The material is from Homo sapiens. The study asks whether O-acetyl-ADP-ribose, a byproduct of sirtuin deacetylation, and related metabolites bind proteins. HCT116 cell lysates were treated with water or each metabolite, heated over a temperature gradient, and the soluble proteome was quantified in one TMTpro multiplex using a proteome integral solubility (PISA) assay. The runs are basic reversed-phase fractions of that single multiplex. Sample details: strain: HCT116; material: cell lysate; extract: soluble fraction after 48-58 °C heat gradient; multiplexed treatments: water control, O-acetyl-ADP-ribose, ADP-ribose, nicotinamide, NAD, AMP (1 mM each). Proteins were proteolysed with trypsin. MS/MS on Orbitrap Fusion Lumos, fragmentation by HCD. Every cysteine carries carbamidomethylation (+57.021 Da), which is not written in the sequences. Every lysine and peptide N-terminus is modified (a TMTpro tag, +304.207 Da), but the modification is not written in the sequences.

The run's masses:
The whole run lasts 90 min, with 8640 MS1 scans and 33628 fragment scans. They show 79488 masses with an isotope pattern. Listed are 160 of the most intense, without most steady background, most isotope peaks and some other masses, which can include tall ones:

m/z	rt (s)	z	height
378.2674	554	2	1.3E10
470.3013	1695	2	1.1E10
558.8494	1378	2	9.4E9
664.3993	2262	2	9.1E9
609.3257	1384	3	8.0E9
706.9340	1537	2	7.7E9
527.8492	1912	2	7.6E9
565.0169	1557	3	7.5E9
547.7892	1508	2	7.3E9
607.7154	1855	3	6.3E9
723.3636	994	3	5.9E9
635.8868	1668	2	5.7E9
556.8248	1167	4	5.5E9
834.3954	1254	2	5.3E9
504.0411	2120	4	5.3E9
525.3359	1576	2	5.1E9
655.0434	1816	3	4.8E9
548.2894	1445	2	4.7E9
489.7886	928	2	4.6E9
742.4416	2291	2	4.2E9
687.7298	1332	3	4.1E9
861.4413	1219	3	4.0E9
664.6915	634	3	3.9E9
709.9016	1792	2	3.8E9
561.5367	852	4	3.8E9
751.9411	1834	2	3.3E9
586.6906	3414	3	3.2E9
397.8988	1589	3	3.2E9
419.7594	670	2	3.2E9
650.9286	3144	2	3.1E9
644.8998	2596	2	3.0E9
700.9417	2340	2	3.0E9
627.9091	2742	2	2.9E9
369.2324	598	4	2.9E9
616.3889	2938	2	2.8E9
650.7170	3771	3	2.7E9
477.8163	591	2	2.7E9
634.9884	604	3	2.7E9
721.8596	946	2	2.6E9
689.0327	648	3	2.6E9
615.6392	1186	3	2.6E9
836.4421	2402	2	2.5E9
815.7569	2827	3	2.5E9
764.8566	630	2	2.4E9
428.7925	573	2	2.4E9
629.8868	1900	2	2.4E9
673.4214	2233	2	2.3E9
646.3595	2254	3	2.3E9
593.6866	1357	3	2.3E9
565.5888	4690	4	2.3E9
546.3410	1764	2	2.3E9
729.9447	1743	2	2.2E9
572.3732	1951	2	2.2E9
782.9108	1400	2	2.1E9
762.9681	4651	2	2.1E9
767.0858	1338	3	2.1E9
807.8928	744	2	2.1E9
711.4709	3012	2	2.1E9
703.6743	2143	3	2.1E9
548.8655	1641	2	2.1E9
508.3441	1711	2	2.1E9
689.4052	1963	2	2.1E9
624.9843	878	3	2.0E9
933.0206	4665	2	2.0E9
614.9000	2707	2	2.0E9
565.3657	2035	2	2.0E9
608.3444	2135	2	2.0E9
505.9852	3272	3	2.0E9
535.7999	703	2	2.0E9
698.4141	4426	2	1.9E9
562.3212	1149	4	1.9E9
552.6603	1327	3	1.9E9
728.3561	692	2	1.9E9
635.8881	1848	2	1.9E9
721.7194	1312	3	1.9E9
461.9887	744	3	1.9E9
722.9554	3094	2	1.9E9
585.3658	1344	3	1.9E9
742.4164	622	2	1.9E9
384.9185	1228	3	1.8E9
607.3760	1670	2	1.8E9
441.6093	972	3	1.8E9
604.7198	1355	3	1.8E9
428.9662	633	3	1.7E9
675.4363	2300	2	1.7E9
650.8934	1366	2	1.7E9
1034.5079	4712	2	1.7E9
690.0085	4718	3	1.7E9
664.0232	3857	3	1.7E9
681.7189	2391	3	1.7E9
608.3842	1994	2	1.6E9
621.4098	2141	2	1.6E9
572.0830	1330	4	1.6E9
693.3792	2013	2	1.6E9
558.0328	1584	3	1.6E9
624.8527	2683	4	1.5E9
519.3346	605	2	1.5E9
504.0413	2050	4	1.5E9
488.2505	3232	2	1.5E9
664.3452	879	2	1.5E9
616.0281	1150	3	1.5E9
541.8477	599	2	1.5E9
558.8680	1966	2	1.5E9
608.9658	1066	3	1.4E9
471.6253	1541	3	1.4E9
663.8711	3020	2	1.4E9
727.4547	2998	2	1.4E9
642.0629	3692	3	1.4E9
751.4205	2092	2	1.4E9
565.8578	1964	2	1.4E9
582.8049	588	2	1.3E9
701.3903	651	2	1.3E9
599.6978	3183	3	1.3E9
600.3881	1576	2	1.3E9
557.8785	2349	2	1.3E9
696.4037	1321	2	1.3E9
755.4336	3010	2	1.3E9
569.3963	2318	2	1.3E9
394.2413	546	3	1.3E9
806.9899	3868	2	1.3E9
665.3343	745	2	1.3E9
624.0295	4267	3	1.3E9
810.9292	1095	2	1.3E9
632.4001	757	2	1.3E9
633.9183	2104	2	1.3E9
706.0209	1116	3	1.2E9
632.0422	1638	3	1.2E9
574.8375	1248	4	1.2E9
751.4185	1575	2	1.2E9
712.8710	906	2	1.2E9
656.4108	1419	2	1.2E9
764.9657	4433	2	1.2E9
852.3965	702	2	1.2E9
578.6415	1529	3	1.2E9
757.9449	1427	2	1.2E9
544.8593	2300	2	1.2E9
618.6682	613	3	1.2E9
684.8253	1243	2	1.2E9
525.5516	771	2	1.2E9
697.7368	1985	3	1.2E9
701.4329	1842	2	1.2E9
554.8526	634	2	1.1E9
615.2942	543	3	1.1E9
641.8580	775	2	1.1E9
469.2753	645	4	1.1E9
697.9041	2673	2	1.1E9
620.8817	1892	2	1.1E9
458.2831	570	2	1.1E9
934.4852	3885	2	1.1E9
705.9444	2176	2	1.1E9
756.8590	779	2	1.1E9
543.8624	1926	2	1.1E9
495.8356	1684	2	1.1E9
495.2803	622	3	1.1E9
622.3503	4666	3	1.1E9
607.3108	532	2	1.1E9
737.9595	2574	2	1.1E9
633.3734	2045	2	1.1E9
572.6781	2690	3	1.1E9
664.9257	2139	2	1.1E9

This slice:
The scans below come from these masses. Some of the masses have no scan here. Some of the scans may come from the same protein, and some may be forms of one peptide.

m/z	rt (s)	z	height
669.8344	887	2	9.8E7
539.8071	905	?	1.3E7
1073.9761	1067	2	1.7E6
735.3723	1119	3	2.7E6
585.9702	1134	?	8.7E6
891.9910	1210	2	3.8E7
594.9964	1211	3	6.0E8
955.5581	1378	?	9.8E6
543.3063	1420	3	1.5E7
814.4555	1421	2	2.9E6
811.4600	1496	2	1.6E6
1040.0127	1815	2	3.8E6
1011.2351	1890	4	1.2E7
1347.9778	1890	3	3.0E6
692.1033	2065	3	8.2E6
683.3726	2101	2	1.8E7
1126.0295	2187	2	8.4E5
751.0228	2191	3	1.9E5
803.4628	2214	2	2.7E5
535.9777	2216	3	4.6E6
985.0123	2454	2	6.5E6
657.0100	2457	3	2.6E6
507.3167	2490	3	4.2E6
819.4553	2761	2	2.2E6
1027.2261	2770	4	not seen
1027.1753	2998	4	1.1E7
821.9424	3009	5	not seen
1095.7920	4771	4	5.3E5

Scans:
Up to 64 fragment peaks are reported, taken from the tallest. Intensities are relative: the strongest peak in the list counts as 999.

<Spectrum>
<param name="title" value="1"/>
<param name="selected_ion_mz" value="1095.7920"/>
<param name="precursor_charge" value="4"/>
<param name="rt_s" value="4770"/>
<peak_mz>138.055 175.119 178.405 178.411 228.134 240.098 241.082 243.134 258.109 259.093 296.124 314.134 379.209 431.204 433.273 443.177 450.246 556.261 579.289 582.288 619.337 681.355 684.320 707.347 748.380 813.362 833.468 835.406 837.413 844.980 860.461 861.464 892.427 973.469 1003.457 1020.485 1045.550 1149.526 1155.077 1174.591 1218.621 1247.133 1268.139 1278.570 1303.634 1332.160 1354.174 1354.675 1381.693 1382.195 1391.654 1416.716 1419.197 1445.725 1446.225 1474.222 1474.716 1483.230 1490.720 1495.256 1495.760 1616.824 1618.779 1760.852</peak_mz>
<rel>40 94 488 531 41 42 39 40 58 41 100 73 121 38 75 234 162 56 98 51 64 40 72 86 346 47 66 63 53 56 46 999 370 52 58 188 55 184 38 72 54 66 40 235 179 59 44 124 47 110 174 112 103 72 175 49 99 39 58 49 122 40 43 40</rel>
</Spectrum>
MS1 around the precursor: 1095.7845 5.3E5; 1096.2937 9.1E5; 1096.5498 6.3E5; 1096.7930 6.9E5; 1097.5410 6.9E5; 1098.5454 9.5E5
Assignment: QGEELPSEELQESQGLLHPQEVQVLEEQGQQEAGFR
Reliability: 99%
Protein: Rho guanine nucleotide exchange factor 35 (ARHGEF35, A5YM69)
Fragment matches: b5 = 861.46 | y8 = 892.43 | b4 = 748.38 | y11 = 1278.57 | int PSEE = 443.18 | y9 = 1020.49 | y10 = 1149.53 | b9 = 1303.63 | b23²⁺ 13C = 1446.23 | y12 = 1391.65 | y4 = 450.25 | y24²⁺ 13C = 1354.68 | b24²⁺ 13C = 1495.76 | y3 = 379.21 | b10 = 1416.72 | b22²⁺ 13C = 1382.20 | int PSE-H2O = 296.12 | y26-NH3²⁺ 13C = 1474.72 | y5 = 579.29 | y1 = 175.12 | y6 = 707.35 | b1 = 433.27 | int PSE = 314.13 | int PSEELQ = 684.32 | b23²⁺ = 1445.73 | b8 = 1174.59 | a5 = 833.47 | b3 = 619.34 | y7 = 835.41 | b21²⁺ = 1332.16 | y9-NH3 = 1003.46 | int QE = 258.11 | y13 = 1490.72 | int PSEEL = 556.26 | b7 = 1045.55 | y34⁴⁺ = 973.47 | int PQEVQ = 582.29 | y26-NH3²⁺ = 1474.22 | b24²⁺ = 1495.26 | b22²⁺ = 1381.69 | y24²⁺ = 1354.17 | y14 = 1618.78 | int QE-H2O = 240.10 | int VQ = 228.13 | int EE = 259.09 | b13 = 1760.85 | int EL = 243.13 | int PQEVQV = 681.36 | int EE-H2O = 241.08 | b18²⁺ = 1155.08

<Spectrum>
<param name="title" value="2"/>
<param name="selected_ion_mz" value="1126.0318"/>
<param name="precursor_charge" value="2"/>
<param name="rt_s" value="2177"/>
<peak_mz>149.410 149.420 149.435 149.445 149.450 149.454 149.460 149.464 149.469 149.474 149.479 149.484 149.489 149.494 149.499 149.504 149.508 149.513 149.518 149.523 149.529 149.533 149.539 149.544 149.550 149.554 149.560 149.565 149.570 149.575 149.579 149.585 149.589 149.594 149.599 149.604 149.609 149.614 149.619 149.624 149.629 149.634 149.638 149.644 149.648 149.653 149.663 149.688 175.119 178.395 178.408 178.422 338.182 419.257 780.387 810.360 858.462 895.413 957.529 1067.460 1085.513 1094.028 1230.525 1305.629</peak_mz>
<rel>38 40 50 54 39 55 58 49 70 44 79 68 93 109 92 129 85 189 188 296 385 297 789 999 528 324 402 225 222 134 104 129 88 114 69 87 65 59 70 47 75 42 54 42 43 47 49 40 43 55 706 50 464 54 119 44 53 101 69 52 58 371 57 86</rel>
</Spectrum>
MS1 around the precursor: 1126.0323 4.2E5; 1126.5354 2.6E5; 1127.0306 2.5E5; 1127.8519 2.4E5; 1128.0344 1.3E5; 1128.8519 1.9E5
Assignment: NM(ox)ELNVYGDDVEVDYR
Reliability: 90%
Protein: GPI-anchor transamidase (PIGK, Q92643)
Fragment matches: y2 = 338.18 | prec-CH4SO²⁺ = 1094.03 | y6 = 780.39 | y7 = 895.41 | b6-CH4SO = 957.53 | y10 = 1230.53 | b1 = 419.26 | b5-CH4SO = 858.46 | y9 = 1067.46 | y1 = 175.12

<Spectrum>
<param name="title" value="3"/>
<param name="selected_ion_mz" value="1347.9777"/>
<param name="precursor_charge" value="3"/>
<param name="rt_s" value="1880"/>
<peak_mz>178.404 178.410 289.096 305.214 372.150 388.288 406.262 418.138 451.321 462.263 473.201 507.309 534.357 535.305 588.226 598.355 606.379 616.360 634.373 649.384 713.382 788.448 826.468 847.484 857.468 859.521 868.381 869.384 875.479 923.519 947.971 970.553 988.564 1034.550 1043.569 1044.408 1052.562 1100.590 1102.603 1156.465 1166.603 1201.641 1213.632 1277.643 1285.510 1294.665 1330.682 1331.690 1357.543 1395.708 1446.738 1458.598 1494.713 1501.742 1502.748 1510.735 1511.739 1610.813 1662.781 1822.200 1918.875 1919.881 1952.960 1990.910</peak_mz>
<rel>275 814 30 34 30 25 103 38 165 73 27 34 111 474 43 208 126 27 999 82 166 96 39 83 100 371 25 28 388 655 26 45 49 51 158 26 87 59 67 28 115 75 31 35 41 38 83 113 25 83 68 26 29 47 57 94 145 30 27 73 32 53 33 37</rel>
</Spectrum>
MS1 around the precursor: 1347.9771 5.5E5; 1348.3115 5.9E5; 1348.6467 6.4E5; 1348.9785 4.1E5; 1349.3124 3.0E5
Assignment: TEVPGSPAGTEGNCQEATGPSTVDTQNEPLDM(ox)K
Reliability: 99%
Protein: Leucine-rich repeat flightless-interacting protein 1 (LRRFIP1, Q32MZ4)
Fragment matches: b3 = 634.37 | y5 = 923.52 | b2 = 535.31 | b6 = 875.48 | y5-CH4SO = 859.52 | y2 = 598.36 | y3 = 713.38 | y1 = 451.32 | b8 = 1043.57 | y10 13C = 1511.74 | a3 = 606.38 | y7 = 1166.60 | b11 13C = 1331.69 | y2-CH4SO = 534.36 | b1 = 406.26 | b6-H2O = 857.47 | b5 = 788.45 | y10 = 1510.74 | y6 = 1052.56 | y9 = 1395.71 | b11 = 1330.68 | a6 = 847.48 | y3-CH4SO = 649.38 | b10 = 1201.64 | y5²⁺ = 462.26 | y10-CH4SO = 1446.74 | y7-CH4SO = 1102.60 | b9 = 1100.59 | b13 13C = 1502.75 | b16 13C = 1919.88 | y6-H2O = 1034.55 | y6-CH4SO = 988.56 | b13 = 1501.74 | y4 = 826.47 | int CQE = 418.14 | y8 = 1294.67 | y8-NH3 = 1277.64 | cleaved tag = 305.21 | a2 = 507.31 | b16 = 1918.88 | int CQ = 289.10 | int QNE = 372.15 | int TQNE = 473.20 | b3-H2O = 616.36 | y14²⁺ = 947.97

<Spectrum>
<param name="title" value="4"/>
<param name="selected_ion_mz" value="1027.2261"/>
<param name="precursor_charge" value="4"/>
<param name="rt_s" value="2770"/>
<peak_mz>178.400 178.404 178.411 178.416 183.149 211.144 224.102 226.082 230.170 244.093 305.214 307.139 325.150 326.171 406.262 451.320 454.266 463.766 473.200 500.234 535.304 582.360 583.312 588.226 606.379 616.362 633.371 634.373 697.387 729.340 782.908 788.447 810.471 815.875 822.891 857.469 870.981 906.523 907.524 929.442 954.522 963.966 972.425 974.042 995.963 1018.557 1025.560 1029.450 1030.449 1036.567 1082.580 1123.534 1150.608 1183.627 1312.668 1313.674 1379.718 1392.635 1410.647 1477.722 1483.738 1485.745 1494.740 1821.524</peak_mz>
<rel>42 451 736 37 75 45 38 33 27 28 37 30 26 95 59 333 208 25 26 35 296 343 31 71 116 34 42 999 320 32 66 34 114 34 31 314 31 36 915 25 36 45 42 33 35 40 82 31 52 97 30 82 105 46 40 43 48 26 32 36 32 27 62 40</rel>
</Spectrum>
Relative to scan 3, this peptide measures about 63.96 Da heavier. The peaks in common include that scan's b1, b2, b3, b5 and y1.
Assignment: TEVPGS(ph)PAGTEGNCQEATGPSTVDTQNEPLDMK
Reliability: 98%
Protein: Leucine-rich repeat flightless-interacting protein 1 (LRRFIP1, Q32MZ4)
Fragment matches: b3 = 634.37 | y5 = 907.52 | y2 = 582.36 | y1 = 451.32 | y3 = 697.39 | b6-H3PO4 = 857.47 | b2 = 535.30 | y5²⁺ = 454.27 | a3 = 606.38 | y4 = 810.47 | y7 = 1150.61 | y6 = 1036.57 | int EVP = 326.17 | b8 = 1123.53 | b8-H3PO4 = 1025.56 | int PL-CO = 183.15 | y10 = 1494.74 | b1 = 406.26 | y9 = 1379.72 | b10-H3PO4 = 1183.63 | int PL = 211.14 | b11-H3PO4 13C = 1313.67 | y6-H2O = 1018.56 | b11-H3PO4 = 1312.67 | cleaved tag = 305.21 | y10-NH3 = 1477.72 | b7-H3PO4 = 954.52 | int PSTVD = 500.23 | b3-H2O = 616.36 | b5 = 788.45 | int NE-H2O = 226.08 | b11 = 1410.65 | b13-H3PO4 = 1483.74 | b9-H3PO4 = 1082.58 | int NE = 244.09 | b11-H2O = 1392.64 | int TQNE = 473.20

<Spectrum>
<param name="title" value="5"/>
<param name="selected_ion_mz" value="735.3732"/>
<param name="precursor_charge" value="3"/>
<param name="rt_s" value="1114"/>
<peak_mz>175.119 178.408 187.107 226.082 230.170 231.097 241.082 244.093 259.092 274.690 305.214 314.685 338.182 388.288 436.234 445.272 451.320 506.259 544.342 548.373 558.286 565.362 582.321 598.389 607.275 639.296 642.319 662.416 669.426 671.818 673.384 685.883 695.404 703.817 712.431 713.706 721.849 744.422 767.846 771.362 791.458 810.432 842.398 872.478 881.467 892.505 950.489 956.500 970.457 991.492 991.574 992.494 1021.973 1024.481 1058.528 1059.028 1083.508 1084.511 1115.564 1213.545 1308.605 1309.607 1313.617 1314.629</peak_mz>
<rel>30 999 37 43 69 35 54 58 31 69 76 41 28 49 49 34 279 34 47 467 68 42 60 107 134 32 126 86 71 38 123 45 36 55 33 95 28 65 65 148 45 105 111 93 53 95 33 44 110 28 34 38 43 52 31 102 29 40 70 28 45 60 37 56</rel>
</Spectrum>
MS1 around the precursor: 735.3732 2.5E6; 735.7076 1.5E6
Assignment: S(ph)AVEAQNEVTENPK
Reliability: 95%
Protein: Leucine-rich repeat flightless-interacting protein 1 (LRRFIP1, Q32MZ4)
Fragment matches: y2 = 548.37 | y1 = 451.32 | b4 = 771.36 | b3 = 642.32 | b4-H3PO4 = 673.38 | b5 = 842.40 | b6 = 970.46 | y5 = 892.51 | b6-H3PO4 = 872.48 | y3 = 662.42 | cleaved tag = 305.21 | b8-H3PO4 = 1115.56 | y2²⁺ = 274.69 | b5-H3PO4 = 744.42 | b3-H3PO4 = 544.34 | y4 = 791.46 | y6 = 991.57 | b2-H3PO4 = 445.27 | b8 = 1213.55

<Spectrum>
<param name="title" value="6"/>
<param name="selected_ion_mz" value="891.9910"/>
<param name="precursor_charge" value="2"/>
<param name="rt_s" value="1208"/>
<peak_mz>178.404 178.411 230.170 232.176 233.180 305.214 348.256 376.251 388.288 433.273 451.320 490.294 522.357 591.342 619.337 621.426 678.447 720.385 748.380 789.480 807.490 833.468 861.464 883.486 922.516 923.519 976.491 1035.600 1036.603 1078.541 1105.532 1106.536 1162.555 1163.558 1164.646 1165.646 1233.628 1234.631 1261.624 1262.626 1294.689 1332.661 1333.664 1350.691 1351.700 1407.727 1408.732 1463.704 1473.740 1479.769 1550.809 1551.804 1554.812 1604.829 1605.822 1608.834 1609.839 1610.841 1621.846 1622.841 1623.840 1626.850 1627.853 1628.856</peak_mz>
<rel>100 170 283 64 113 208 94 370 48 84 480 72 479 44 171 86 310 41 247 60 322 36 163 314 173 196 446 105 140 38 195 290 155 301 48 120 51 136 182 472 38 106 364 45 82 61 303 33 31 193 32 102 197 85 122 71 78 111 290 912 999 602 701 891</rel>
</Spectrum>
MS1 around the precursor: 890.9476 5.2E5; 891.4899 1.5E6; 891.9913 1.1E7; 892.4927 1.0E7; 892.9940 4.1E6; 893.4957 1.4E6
Assignment: AGGEELDEGVAK
Reliability: 99%
Protein: Leucine-rich repeat flightless-interacting protein 1 (LRRFIP1, Q32MZ4)
Fragment matches: y1 = 451.32 | y2 = 522.36 | b7 = 976.49 | b1 = 376.25 | y5 = 807.49 | y4 = 678.45 | b5 = 748.38 | cleaved tag = 305.21 | y6 13C = 923.52 | b8 = 1105.53 | b10 = 1261.62 | y6 = 922.52 | b4 = 619.34 | b6 = 861.46 | b9 = 1162.56 | b11 = 1332.66 | y7 = 1035.60 | a1 = 348.26 | y3 = 621.43 | b2 = 433.27 | b3 = 490.29 | y11 = 1407.73 | y5-H2O = 789.48 | a10 = 1233.63 | y8 = 1164.65 | a4 = 591.34 | a5 = 720.39 | a6 = 833.47

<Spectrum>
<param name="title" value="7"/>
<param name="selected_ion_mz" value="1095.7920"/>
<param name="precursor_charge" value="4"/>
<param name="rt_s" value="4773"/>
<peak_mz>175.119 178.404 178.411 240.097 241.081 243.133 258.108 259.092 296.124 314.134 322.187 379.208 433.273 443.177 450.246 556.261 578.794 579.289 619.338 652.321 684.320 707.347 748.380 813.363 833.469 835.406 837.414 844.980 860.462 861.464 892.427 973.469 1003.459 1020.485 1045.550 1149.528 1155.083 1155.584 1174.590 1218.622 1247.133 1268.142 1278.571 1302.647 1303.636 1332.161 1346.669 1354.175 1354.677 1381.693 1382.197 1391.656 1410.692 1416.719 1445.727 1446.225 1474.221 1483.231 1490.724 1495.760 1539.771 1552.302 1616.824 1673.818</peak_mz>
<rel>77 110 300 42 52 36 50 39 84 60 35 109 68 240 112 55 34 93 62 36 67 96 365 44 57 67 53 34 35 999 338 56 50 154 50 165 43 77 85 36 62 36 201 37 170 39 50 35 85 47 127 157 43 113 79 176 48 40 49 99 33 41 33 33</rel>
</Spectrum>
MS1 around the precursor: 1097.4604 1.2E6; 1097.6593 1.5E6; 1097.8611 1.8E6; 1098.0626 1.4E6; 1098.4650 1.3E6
The same precursor as scan 1 and at about the same time. Recurring here: scan 1's y8, y9, y10, y11, y12, y13, y24²⁺ and y34⁴⁺.
Assignment: QGEELPSEELQESQGLLHPQEVQVLEEQGQQEAGFR
Reliability: 99%
Protein: Rho guanine nucleotide exchange factor 35 (ARHGEF35, A5YM69)
Fragment matches: b5 = 861.46 | b4 = 748.38 | y8 = 892.43 | int PSEE = 443.18 | y11 = 1278.57 | b23²⁺ 13C = 1446.23 | b9 = 1303.64 | y10 = 1149.53 | y12 = 1391.66 | y9 = 1020.49 | b22²⁺ 13C = 1382.20 | b10 = 1416.72 | y4 = 450.25 | y3 = 379.21 | y6 = 707.35 | y5 = 579.29 | b8 = 1174.59 | y24²⁺ 13C = 1354.68 | int PSE-H2O = 296.12 | b23²⁺ = 1445.73 | b18²⁺ 13C = 1155.58 | y1 = 175.12 | b1 = 433.27 | y7 = 835.41 | int PSEELQ = 684.32 | b3 = 619.34 | int PSE = 314.13 | a5 = 833.47 | y34⁴⁺ = 973.47 | int PSEEL = 556.26 | int EE-H2O = 241.08 | int QE = 258.11 | b7 = 1045.55 | y9-NH3 = 1003.46 | y13 = 1490.72 | y26-NH3²⁺ = 1474.22 | b22²⁺ = 1381.69 | b18²⁺ = 1155.08 | int QE-H2O = 240.10 | b21²⁺ = 1332.16 | int EE = 259.09 | int EL = 243.13 | y2 = 322.19 | y24²⁺ = 1354.18 | b12 = 1673.82

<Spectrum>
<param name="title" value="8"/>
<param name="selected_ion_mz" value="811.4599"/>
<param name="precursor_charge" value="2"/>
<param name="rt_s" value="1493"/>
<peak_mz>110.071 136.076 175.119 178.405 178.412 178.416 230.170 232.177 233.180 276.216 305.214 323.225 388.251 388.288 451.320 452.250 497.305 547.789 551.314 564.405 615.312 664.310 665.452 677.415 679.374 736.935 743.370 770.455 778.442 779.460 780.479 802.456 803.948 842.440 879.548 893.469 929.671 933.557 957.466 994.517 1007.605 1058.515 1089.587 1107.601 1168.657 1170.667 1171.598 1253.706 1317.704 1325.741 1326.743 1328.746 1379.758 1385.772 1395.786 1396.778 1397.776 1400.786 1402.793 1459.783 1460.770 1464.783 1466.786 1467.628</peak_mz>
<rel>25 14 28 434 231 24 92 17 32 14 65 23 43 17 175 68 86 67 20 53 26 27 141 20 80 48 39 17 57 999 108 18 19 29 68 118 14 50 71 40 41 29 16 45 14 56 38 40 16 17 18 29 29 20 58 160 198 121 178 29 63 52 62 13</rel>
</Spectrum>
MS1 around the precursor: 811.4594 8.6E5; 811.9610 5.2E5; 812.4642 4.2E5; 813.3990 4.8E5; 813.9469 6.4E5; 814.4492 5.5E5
Assignment: M(ox)YQVDTLK
Reliability: 99%
Protein: Leucine-rich repeat flightless-interacting protein 1 (LRRFIP1, Q32MZ4)
Fragment matches: prec-CH4SO²⁺ = 779.46 | y1 = 451.32 | y3 = 665.45 | b5-CH4SO = 893.47 | y4 = 780.48 | b3-CH4SO = 679.37 | b5 = 957.47 | y5 = 879.55 | b1 = 452.25 | cleaved tag = 305.21 | b4-CH4SO = 778.44 | y7 = 1170.67 | y2 = 564.41 | b7-CH4SO = 1107.60 | y6 = 1007.61 | b6-CH4SO = 994.52 | b3 = 743.37 | b7 = 1171.60 | b4 = 842.44 | b6 = 1058.52 | b2 = 615.31 | b2-CH4SO = 551.31 | prec-H2O²⁺ = 802.46 | immonium Y = 136.08

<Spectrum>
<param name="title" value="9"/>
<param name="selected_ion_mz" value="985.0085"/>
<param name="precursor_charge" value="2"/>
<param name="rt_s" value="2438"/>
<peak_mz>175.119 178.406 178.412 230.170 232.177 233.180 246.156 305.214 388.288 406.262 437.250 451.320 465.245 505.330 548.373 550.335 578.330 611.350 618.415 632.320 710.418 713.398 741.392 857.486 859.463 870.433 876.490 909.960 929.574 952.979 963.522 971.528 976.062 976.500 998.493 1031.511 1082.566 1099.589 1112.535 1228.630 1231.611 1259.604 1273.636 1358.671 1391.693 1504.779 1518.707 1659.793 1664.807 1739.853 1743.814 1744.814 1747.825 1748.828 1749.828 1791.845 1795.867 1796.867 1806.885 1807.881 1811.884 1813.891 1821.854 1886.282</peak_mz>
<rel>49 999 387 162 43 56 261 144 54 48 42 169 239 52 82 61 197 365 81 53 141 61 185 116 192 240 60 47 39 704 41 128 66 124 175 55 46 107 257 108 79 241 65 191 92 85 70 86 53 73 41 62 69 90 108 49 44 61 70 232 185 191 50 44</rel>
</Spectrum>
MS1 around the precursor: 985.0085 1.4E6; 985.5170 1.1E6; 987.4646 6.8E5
Assignment: CLYEQNFVCK
Reliability: 99%
Protein: Kunitz-type protease inhibitor 1 (SPINT1, O43278)
Fragment matches: y2 = 611.35 | b6 = 1112.54 | b7 = 1259.60 | b4 = 870.43 | b1 = 465.25 | b2 = 578.33 | b8 = 1358.67 | b3 = 741.39 | b5 = 998.49 | y1 = 451.32 | cleaved tag = 305.21 | y3 = 710.42 | y5 = 971.53 | prec-NH3²⁺ = 976.50 | y4 = 857.49 | y7 = 1228.63 | y6 = 1099.59 | y8 = 1391.69 | y9 = 1504.78 | a7 = 1231.61 | b9 = 1518.71 | a2 = 550.34 | a3 = 713.40 | y6-NH3 = 1082.57 | a1 = 437.25

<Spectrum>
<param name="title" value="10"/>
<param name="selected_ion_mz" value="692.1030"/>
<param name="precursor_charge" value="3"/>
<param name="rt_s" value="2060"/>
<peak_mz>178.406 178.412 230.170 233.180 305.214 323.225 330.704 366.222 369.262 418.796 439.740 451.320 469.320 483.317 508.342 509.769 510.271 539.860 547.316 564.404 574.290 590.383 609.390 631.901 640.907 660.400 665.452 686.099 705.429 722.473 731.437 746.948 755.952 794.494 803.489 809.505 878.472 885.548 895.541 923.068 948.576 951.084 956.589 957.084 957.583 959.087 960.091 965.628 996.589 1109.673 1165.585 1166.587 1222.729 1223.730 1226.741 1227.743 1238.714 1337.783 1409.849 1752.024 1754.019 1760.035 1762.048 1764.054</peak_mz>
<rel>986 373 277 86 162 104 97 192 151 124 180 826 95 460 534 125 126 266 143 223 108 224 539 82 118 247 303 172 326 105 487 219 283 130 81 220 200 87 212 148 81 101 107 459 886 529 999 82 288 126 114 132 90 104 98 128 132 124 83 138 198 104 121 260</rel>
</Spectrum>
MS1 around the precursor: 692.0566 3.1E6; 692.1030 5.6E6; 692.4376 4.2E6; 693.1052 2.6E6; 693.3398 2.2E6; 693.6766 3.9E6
Assignment: KVEITTETIK
Reliability: 99%
Protein: GPI-anchor transamidase (PIGK, Q92643)
Fragment matches: y1 = 451.32 | b3²⁺ = 483.32 | b7²⁺ = 705.43 | y3 = 665.45 | y6 = 996.59 | b8²⁺ = 755.95 | b4²⁺ = 539.86 | b5²⁺ = 590.38 | y2 = 564.40 | b8-H2O²⁺ = 746.95 | y5 = 895.54 | prec-H2O³⁺ = 686.10 | cleaved tag = 305.21 | b1²⁺ = 369.26 | y8 = 1238.71 | y4 = 794.49 | y7 = 1109.67 | b2²⁺ = 418.80 | y9 = 1337.78 | b6²⁺ = 640.91 | b7 = 1409.85 | b3 = 965.63 | b6-H2O²⁺ = 631.90 | b9-H2O²⁺ = 803.49

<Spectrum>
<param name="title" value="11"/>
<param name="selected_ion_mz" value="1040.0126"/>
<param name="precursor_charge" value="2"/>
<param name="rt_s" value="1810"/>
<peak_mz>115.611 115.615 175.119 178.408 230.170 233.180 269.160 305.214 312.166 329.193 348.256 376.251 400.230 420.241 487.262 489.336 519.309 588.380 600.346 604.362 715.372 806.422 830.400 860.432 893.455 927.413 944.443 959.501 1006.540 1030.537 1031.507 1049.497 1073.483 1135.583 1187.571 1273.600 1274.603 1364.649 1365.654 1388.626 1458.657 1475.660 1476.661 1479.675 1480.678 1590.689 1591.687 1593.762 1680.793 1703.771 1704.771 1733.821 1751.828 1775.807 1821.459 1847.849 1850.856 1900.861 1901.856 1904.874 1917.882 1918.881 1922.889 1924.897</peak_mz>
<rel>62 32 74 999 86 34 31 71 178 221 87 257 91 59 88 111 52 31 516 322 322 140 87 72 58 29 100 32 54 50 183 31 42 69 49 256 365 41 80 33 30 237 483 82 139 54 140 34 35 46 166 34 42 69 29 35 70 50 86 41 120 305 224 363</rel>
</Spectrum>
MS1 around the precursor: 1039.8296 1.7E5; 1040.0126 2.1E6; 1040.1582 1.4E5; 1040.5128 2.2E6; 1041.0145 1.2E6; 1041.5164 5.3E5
Assignment: ALDSN(deam)SLENDDLSAPGR
Reliability: 99%
Protein: Leucine-rich repeat flightless-interacting protein 1 (LRRFIP1, Q32MZ4)
Fragment matches: y6 = 600.35 | y12 13C = 1274.60 | b3 = 604.36 | y7 = 715.37 | b1 = 376.25 | y12 = 1273.60 | y14 = 1475.66 | y3 = 329.19 | y3-NH3 = 312.17 | b5 = 806.42 | b11 13C = 1480.68 | b2 = 489.34 | y9 = 944.44 | y4 = 400.23 | y5 = 487.26 | a1 = 348.26 | y8 = 830.40 | b11 = 1479.68 | y1 = 175.12 | cleaved tag = 305.21 | b8 = 1135.58 | b6 = 893.46 | b7 = 1006.54 | y15 = 1590.69 | y16 = 1703.77 | y10 = 1073.48 | b10 = 1364.65 | y13 = 1388.63 | y9-NH3 = 927.41

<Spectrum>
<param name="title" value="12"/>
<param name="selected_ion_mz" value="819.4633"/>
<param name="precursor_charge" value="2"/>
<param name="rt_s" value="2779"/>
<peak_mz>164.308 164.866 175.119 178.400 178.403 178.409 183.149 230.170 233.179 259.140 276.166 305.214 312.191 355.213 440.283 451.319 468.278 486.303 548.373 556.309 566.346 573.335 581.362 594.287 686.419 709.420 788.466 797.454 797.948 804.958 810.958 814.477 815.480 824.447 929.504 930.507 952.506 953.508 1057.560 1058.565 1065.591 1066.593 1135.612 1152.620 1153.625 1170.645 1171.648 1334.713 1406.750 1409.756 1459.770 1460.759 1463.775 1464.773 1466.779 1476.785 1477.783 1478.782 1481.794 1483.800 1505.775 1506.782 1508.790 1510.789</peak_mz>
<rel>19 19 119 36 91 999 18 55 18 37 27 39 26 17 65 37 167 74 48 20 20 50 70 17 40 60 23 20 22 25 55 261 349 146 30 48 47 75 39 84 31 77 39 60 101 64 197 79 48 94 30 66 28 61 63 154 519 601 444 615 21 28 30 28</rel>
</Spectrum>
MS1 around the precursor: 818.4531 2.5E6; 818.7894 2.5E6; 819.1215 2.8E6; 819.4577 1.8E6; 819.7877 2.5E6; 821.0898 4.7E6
Assignment: YLQDQLSPLTR
Reliability: 99%
Protein: TNFAIP3-interacting protein 1 (TNIP1, Q15025)
Fragment matches: y7 = 814.48 | b1 = 468.28 | b4 = 824.45 | y1 = 175.12 | y10-NH3 = 1153.63 | y4 = 486.30 | b2 = 581.36 | a1 = 440.28 | y10 = 1170.65 | b7 = 1152.62 | b3 = 709.42 | y5 = 573.34 | b5 = 952.51 | y6 = 686.42 | cleaved tag = 305.21 | y9 = 1057.56 | y2-NH3 = 259.14 | b6 = 1065.59 | y8 = 929.50 | y2 = 276.17 | int PLT = 312.19 | y7-NH3 = 797.45 | y5-NH3 = 556.31

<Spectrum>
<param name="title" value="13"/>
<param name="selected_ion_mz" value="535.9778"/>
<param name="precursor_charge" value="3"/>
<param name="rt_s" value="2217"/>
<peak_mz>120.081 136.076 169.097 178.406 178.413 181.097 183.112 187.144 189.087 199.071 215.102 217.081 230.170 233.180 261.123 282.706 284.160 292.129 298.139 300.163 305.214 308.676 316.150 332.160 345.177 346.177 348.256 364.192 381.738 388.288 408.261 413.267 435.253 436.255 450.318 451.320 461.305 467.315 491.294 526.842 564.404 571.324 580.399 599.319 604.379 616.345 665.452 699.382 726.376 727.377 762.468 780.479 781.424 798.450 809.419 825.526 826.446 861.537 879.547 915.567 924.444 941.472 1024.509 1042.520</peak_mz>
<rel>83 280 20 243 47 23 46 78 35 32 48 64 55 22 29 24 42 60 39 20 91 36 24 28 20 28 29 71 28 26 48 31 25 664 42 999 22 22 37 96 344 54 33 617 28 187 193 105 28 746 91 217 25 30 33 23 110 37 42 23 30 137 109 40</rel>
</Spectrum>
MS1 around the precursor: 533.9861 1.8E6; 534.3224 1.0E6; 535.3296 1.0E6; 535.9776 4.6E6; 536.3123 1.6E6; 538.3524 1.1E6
Relative to scan 8, the neutral mass is about 15.99 Da lighter. Recurring here: that scan's y1, y2, y3, y4 and y5. Moved by the same mass: scan 8's b1 to 436.26, b2 to 599.32, b3 to 727.38, b4 to 826.45, b5 to 941.47.
Assignment: MYQVDTLK
Reliability: 99%
Protein: Leucine-rich repeat flightless-interacting protein 1 (LRRFIP1, Q32MZ4)
Fragment matches: y1 = 451.32 | b3 = 727.38 | b1 = 436.26 | b2 = 599.32 | y2 = 564.40 | immonium Y = 136.08 | y4 = 780.48 | y3 = 665.45 | b5 = 941.47 | b4 = 826.45 | b6-H2O = 1024.51 | a3 = 699.38 | y4-H2O = 762.47 | cleaved tag = 305.21 | int DT = 217.08 | int YQ = 292.13 | a2 = 571.32 | int VD = 215.10 | a1 = 408.26 | y5 = 879.55 | b6 = 1042.52 | int VDT-H2O = 298.14 | y5-H2O = 861.54 | int DT-CO = 189.09 | b4-NH3 = 809.42 | int DT-H2O = 199.07 | a4 = 798.45 | b5-NH3 = 924.44 | y4-H2O²⁺ = 381.74 | y2²⁺ = 282.71 | int VDT = 316.15

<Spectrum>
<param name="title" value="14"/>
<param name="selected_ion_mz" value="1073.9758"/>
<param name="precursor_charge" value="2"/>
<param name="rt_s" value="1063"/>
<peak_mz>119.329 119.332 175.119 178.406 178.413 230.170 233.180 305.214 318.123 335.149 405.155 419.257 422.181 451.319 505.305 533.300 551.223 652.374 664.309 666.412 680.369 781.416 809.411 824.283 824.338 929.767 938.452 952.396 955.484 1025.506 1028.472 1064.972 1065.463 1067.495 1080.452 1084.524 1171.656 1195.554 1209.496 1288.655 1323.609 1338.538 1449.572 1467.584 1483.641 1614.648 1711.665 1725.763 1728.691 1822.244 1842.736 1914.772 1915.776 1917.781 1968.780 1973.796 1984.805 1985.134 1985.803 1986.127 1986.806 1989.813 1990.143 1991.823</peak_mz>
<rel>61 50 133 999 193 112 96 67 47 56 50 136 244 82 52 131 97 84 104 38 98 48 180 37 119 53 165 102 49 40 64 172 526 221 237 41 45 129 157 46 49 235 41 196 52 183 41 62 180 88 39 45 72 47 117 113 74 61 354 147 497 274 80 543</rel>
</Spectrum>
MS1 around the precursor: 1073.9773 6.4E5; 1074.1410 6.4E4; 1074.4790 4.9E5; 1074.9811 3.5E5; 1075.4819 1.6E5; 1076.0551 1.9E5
Assignment: NNFEEEQQCLESCR
Reliability: 99%
Protein: Kunitz-type protease inhibitor 1 (SPINT1, O43278)
Fragment matches: prec-NH3²⁺ = 1065.46 | y3 = 422.18 | y8 = 1080.45 | y10 = 1338.54 | b6 = 1067.50 | y11 = 1467.58 | y12 = 1614.65 | y13 = 1728.69 | b4 = 809.41 | prec-H2O²⁺ = 1064.97 | b5 = 938.45 | y9 = 1209.50 | b1 = 419.26 | y1 = 175.12 | b2 = 533.30 | b7 = 1195.55 | y6 = 824.34 | y5 = 664.31 | y7 = 952.40 | b3 = 680.37 | y4 = 551.22 | a3 = 652.37 | cleaved tag = 305.21 | b11 = 1725.76 | y2 = 335.15 | a2 = 505.31 | b9 = 1483.64 | y3-NH3 = 405.16 | b8 = 1323.61 | a4 = 781.42 | y2-NH3 = 318.12 | y13-NH3 = 1711.67 | y11-H2O = 1449.57

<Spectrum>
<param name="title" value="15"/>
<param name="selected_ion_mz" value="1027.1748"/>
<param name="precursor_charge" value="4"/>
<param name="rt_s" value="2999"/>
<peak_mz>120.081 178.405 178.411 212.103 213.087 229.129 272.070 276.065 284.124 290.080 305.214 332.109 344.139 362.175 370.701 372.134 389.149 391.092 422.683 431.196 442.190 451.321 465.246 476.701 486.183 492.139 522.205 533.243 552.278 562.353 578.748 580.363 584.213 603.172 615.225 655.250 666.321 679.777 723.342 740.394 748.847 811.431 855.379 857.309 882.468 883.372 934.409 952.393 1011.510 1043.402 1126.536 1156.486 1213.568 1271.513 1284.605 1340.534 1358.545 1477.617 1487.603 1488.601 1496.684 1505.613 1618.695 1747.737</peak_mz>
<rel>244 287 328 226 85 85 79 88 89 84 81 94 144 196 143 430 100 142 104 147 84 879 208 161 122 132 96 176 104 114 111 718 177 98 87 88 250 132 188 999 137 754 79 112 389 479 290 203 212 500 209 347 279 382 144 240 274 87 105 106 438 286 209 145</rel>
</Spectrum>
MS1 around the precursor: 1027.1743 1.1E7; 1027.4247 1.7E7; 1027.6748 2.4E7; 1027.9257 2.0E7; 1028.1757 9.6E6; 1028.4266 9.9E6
Assignment: CSNGCCIDSFLECDDTPNCPDASDEAACEK
Reliability: 99%
Protein: Kunitz-type protease inhibitor 1 (SPINT1, O43278)
Fragment matches: y3 = 740.39 | y1 = 451.32 | y4 = 811.43 | y2 = 580.36 | b6 = 1043.40 | b5 = 883.37 | y11 = 1496.68 | int PNC = 372.13 | y5 = 882.47 | b8 = 1271.51 | b7 = 1156.49 | y14²⁺ = 934.41 | b10 = 1505.61 | y8 = 1213.57 | b9 = 1358.55 | b3 = 666.32 | immonium F = 120.08 | b9-H2O = 1340.53 | int PN = 212.10 | y6 = 1011.51 | b11 = 1618.70 | y7 = 1126.54 | b1 = 465.25 | b4 = 723.34 | int PNCPD = 584.21 | b12 = 1747.74 | y9 = 1284.61 | y3²⁺ = 370.70 | int CDD = 391.09 | y11²⁺ = 748.85 | int CDDT = 492.14 | int PDASD = 486.18 | y2-H2O = 562.35 | b10-NH3 = 1488.60 | b10-H2O = 1487.60 | b2 = 552.28 | int CID = 389.15 | int DDT = 332.11 | int PDA = 284.12 | int PNCPDA = 655.25 | int CD = 276.07 | a10 = 1477.62 | int PDASDE = 615.23 | int PD = 213.09 | int EC = 290.08 | cleaved tag = 305.21 | int EC-H2O = 272.07 | a5 = 855.38

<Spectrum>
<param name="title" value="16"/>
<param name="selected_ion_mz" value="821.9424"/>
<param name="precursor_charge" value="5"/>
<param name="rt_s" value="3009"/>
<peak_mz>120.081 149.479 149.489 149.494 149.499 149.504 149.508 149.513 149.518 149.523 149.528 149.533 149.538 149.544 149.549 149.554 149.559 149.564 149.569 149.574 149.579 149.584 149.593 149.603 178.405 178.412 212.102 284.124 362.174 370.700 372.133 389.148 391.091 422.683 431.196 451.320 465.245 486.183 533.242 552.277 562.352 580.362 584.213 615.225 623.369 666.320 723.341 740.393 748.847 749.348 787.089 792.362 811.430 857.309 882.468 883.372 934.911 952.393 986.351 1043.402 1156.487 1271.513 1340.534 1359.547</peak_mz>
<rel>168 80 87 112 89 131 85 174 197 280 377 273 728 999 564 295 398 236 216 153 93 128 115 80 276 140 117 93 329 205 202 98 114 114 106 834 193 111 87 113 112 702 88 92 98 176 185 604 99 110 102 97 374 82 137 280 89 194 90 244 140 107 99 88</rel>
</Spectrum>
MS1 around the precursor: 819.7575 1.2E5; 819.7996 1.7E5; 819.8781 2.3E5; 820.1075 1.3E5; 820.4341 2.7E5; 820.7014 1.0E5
The same neutral mass as scan 15, in a different charge state and at about the same time. The peaks in common include that scan's b8, y1, y2, y3, y3²⁺, y4, y5 and y11²⁺.
Assignment: CSNGCCIDSFLECDDTPNCPDASDEAACEK
Reliability: 90%
Protein: Kunitz-type protease inhibitor 1 (SPINT1, O43278)
Fragment matches: y1 = 451.32 | y2 = 580.36 | y3 = 740.39 | y4 = 811.43 | b5 = 883.37 | b6 = 1043.40 | y3²⁺ = 370.70 | int PNC = 372.13 | b1 = 465.25 | b4 = 723.34 | b3 = 666.32 | immonium F = 120.08 | b7 = 1156.49 | y5 = 882.47 | int CDD = 391.09 | b2 = 552.28 | y2-H2O = 562.35 | int PDASD = 486.18 | y11²⁺ 13C = 749.35 | b8 = 1271.51 | b9-H2O = 1340.53 | y11²⁺ = 748.85 | int CID = 389.15 | int PDA = 284.12 | int PDASDE = 615.23 | int PNCPD = 584.21

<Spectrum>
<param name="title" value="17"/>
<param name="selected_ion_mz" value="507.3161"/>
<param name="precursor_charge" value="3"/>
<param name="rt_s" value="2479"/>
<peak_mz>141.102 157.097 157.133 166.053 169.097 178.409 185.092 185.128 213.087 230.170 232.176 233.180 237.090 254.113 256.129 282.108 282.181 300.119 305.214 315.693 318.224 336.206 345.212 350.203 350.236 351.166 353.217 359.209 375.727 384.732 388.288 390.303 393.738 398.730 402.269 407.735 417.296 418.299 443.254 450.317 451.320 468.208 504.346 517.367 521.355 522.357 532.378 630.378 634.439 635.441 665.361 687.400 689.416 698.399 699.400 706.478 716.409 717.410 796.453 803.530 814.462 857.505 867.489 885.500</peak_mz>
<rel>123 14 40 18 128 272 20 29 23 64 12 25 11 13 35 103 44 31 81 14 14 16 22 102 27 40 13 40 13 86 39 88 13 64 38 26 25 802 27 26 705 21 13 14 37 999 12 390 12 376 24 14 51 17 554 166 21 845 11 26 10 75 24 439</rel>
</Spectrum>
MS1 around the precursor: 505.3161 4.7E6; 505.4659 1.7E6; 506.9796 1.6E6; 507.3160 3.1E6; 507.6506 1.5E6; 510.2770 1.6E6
Assignment: LPDSPALAK
Reliability: 99%
Protein: Stromal interaction molecule 1 (STIM1, Q13586)
Fragment matches: y2 = 522.36 | b4 = 717.41 | b1 = 418.30 | y1 = 451.32 | b4-H2O = 699.40 | b6 = 885.50 | b3 = 630.38 | y3 = 635.44 | y4 = 706.48 | int PA = 169.10 | int PA-CO = 141.10 | int PDS-H2O = 282.11 | a1 = 390.30 | cleaved tag = 305.21 | a6 = 857.51 | a4 = 689.42 | int PAL = 282.18 | int AL-CO = 157.13 | y5²⁺ = 402.27 | int SPA = 256.13 | int PDS = 300.12 | int AL = 185.13 | y5 = 803.53 | b6-H2O = 867.49 | int PD = 213.09 | int PDSPA = 468.21 | int SP = 185.09 | int SP-CO = 157.10 | y3²⁺ = 318.22 | int PALA = 353.22 | y2-H2O = 504.35 | b5-H2O = 796.45 | b5 = 814.46

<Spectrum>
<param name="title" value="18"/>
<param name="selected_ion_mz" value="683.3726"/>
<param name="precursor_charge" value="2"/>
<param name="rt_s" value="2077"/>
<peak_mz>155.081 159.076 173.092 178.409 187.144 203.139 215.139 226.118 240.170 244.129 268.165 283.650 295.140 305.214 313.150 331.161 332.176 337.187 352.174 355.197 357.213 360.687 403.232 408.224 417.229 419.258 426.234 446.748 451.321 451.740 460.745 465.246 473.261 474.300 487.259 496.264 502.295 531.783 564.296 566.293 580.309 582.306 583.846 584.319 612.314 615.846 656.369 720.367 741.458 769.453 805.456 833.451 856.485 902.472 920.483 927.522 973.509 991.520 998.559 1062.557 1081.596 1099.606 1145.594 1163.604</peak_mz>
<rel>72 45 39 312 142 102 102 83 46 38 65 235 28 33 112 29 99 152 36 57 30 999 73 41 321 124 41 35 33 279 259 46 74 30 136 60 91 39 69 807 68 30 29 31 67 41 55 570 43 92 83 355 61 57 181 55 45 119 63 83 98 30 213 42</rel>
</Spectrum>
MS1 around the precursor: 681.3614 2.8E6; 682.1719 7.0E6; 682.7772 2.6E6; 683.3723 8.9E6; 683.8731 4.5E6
Assignment: NM(ox)PGLSAATLA
Reliability: 99%
Protein: Leucine-rich repeat flightless-interacting protein 1 (LRRFIP1, Q32MZ4)
Fragment matches: b2 = 566.29 | b4 = 720.37 | b5 = 833.45 | b9-H2O = 1145.59 | b6 = 920.48 | b1 = 419.26 | b7 = 991.52 | y2 = 203.14 | b5-CH4SO = 769.45 | b2-CH4SO = 502.30 | b8 = 1062.56 | int AAT-H2O = 226.12 | a5 = 805.46 | int PGL = 268.17 | b8-CH4SO = 998.56 | b6-CH4SO = 856.49 | b6-H2O = 902.47 | int PGLS = 355.20 | b7-CH4SO = 927.52 | b4-CH4SO = 656.37 | b7-H2O = 973.51 | b9 = 1163.60 | int PGLSA = 426.23 | int AAT = 244.13 | cleaved tag = 305.21 | y4-H2O = 357.21 | b9-CH4SO = 1099.61 | int SAAT = 331.16

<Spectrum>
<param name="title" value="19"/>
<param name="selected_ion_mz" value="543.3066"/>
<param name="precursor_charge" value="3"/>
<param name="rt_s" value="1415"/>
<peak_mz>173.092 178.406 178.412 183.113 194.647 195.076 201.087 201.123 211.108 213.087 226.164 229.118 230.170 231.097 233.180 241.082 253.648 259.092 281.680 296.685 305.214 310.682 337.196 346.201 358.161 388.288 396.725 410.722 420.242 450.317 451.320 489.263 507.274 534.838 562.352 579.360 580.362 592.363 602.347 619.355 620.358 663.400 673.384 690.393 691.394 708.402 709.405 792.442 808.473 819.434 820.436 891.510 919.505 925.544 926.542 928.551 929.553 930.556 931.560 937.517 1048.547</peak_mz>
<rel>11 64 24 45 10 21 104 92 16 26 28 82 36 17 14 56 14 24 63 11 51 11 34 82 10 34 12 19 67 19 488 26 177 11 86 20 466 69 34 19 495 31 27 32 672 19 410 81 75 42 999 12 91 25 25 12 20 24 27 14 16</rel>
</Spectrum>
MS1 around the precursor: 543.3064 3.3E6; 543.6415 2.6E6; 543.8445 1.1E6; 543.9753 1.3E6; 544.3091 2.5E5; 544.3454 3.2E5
Assignment: DSLAEVEEK
Reliability: 99%
Protein: Leucine-rich repeat flightless-interacting protein 1 (LRRFIP1, Q32MZ4)
Fragment matches: b5 = 820.44 | b4 = 691.39 | b3 = 620.36 | y1 = 451.32 | y2 = 580.36 | y3 = 709.41 | b2 = 507.27 | int AE = 201.09 | int SL = 201.12 | b6 = 919.51 | y2-H2O = 562.35 | int EV = 229.12 | y3-H2O²⁺ = 346.20 | a5 = 792.44 | y4 = 808.47 | a3 = 592.36 | b1 = 420.24 | y2-H2O²⁺ = 281.68 | int EE-H2O = 241.08 | cleaved tag = 305.21 | int SL-H2O = 183.11 | b3-H2O = 602.35 | a4 = 663.40 | y1²⁺ = 226.16 | b4-H2O = 673.38 | b2-H2O = 489.26 | int EE = 259.09 | int EE-CO = 231.10 | int EV-H2O = 211.11 | b7 = 1048.55 | y5 = 937.52 | a6 = 891.51 | int AE-CO = 173.09 | int EVE = 358.16

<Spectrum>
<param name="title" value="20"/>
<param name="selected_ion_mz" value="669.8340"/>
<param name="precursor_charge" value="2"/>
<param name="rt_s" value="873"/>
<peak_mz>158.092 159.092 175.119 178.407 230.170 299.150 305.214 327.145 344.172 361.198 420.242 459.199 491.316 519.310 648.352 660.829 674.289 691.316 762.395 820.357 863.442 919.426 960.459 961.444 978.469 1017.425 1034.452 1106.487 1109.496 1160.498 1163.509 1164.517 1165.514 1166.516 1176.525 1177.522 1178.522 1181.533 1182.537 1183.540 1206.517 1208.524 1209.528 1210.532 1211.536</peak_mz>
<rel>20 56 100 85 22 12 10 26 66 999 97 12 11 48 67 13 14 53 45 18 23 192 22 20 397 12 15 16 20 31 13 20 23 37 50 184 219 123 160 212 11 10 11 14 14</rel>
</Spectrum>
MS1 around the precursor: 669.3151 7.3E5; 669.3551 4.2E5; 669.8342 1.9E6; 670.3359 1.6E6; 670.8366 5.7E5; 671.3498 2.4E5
Assignment: DVENTDWR
Reliability: 99%
Protein: Kunitz-type protease inhibitor 1 (SPINT1, O43278)
Fragment matches: y2 = 361.20 | b6 = 978.47 | y7 = 919.43 | y1 = 175.12 | b1 = 420.24 | b3 = 648.35 | y2-NH3 = 344.17 | immonium W = 159.09 | y5 = 691.32 | b2 = 519.31 | b4 = 762.40 | b5 = 863.44 | b6-H2O = 960.46 | b6-NH3 = 961.44 | y1-NH3 = 158.09 | y6 = 820.36 | y5-NH3 = 674.29 | prec-H2O²⁺ = 660.83 | y3-NH3 = 459.20 | a2 = 491.32 | cleaved tag = 305.21

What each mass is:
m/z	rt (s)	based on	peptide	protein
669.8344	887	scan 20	DVENTDWR	SPINT1
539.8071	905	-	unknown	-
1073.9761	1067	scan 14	NNFEEEQQCLESCR	SPINT1
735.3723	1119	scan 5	S(ph)AVEAQNEVTENPK	LRRFIP1
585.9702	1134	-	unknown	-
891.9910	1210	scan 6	AGGEELDEGVAK	LRRFIP1
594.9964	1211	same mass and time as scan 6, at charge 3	AGGEELDEGVAK	LRRFIP1
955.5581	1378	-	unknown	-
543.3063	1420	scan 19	DSLAEVEEK	LRRFIP1
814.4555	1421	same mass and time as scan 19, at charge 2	DSLAEVEEK	LRRFIP1
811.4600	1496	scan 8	M(ox)YQVDTLK	LRRFIP1
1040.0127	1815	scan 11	ALDSN(deam)SLENDDLSAPGR	LRRFIP1
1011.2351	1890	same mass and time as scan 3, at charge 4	TEVPGSPAGTEGNCQEATGPSTVDTQNEPLDM(ox)K	LRRFIP1
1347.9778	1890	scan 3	TEVPGSPAGTEGNCQEATGPSTVDTQNEPLDM(ox)K	LRRFIP1
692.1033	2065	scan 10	KVEITTETIK	PIGK
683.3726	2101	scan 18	NM(ox)PGLSAATLA	LRRFIP1
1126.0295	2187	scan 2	NM(ox)ELNVYGDDVEVDYR	PIGK
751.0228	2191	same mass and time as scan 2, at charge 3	NM(ox)ELNVYGDDVEVDYR	PIGK
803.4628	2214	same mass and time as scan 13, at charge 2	MYQVDTLK	LRRFIP1
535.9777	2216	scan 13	MYQVDTLK	LRRFIP1
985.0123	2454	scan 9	CLYEQNFVCK	SPINT1
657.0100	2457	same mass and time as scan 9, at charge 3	CLYEQNFVCK	SPINT1
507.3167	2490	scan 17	LPDSPALAK	STIM1
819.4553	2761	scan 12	YLQDQLSPLTR	TNIP1
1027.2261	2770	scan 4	TEVPGS(ph)PAGTEGNCQEATGPSTVDTQNEPLDMK	LRRFIP1
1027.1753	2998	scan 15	CSNGCCIDSFLECDDTPNCPDASDEAACEK	SPINT1
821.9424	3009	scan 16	CSNGCCIDSFLECDDTPNCPDASDEAACEK	SPINT1
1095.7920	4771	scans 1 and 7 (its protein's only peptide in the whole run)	QGEELPSEELQESQGLLHPQEVQVLEEQGQQEAGFR	ARHGEF35 (rests on one peptide)

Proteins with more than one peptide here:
- Scans 2 and 10: 2 peptides of GPI-anchor transamidase (PIGK, Q92643). These scans cover residues 107-122 and 309-318 of its 395 residues.
- Scans 3, 4, 5, 6, 8, 11, 13, 18 and 19: 7 peptides of Leucine-rich repeat flightless-interacting protein 1 (LRRFIP1, Q32MZ4). These scans cover residues 99-109, 162-170, 189-196, 516-548, 618-631, 691-702 and 763-779 of its 808 residues.
- Scans 9, 14, 15, 16 and 20: 4 peptides of Kunitz-type protease inhibitor 1 (SPINT1, O43278). These scans cover residues 121-130, 183-190, 342-371 and 429-442 of its 529 residues.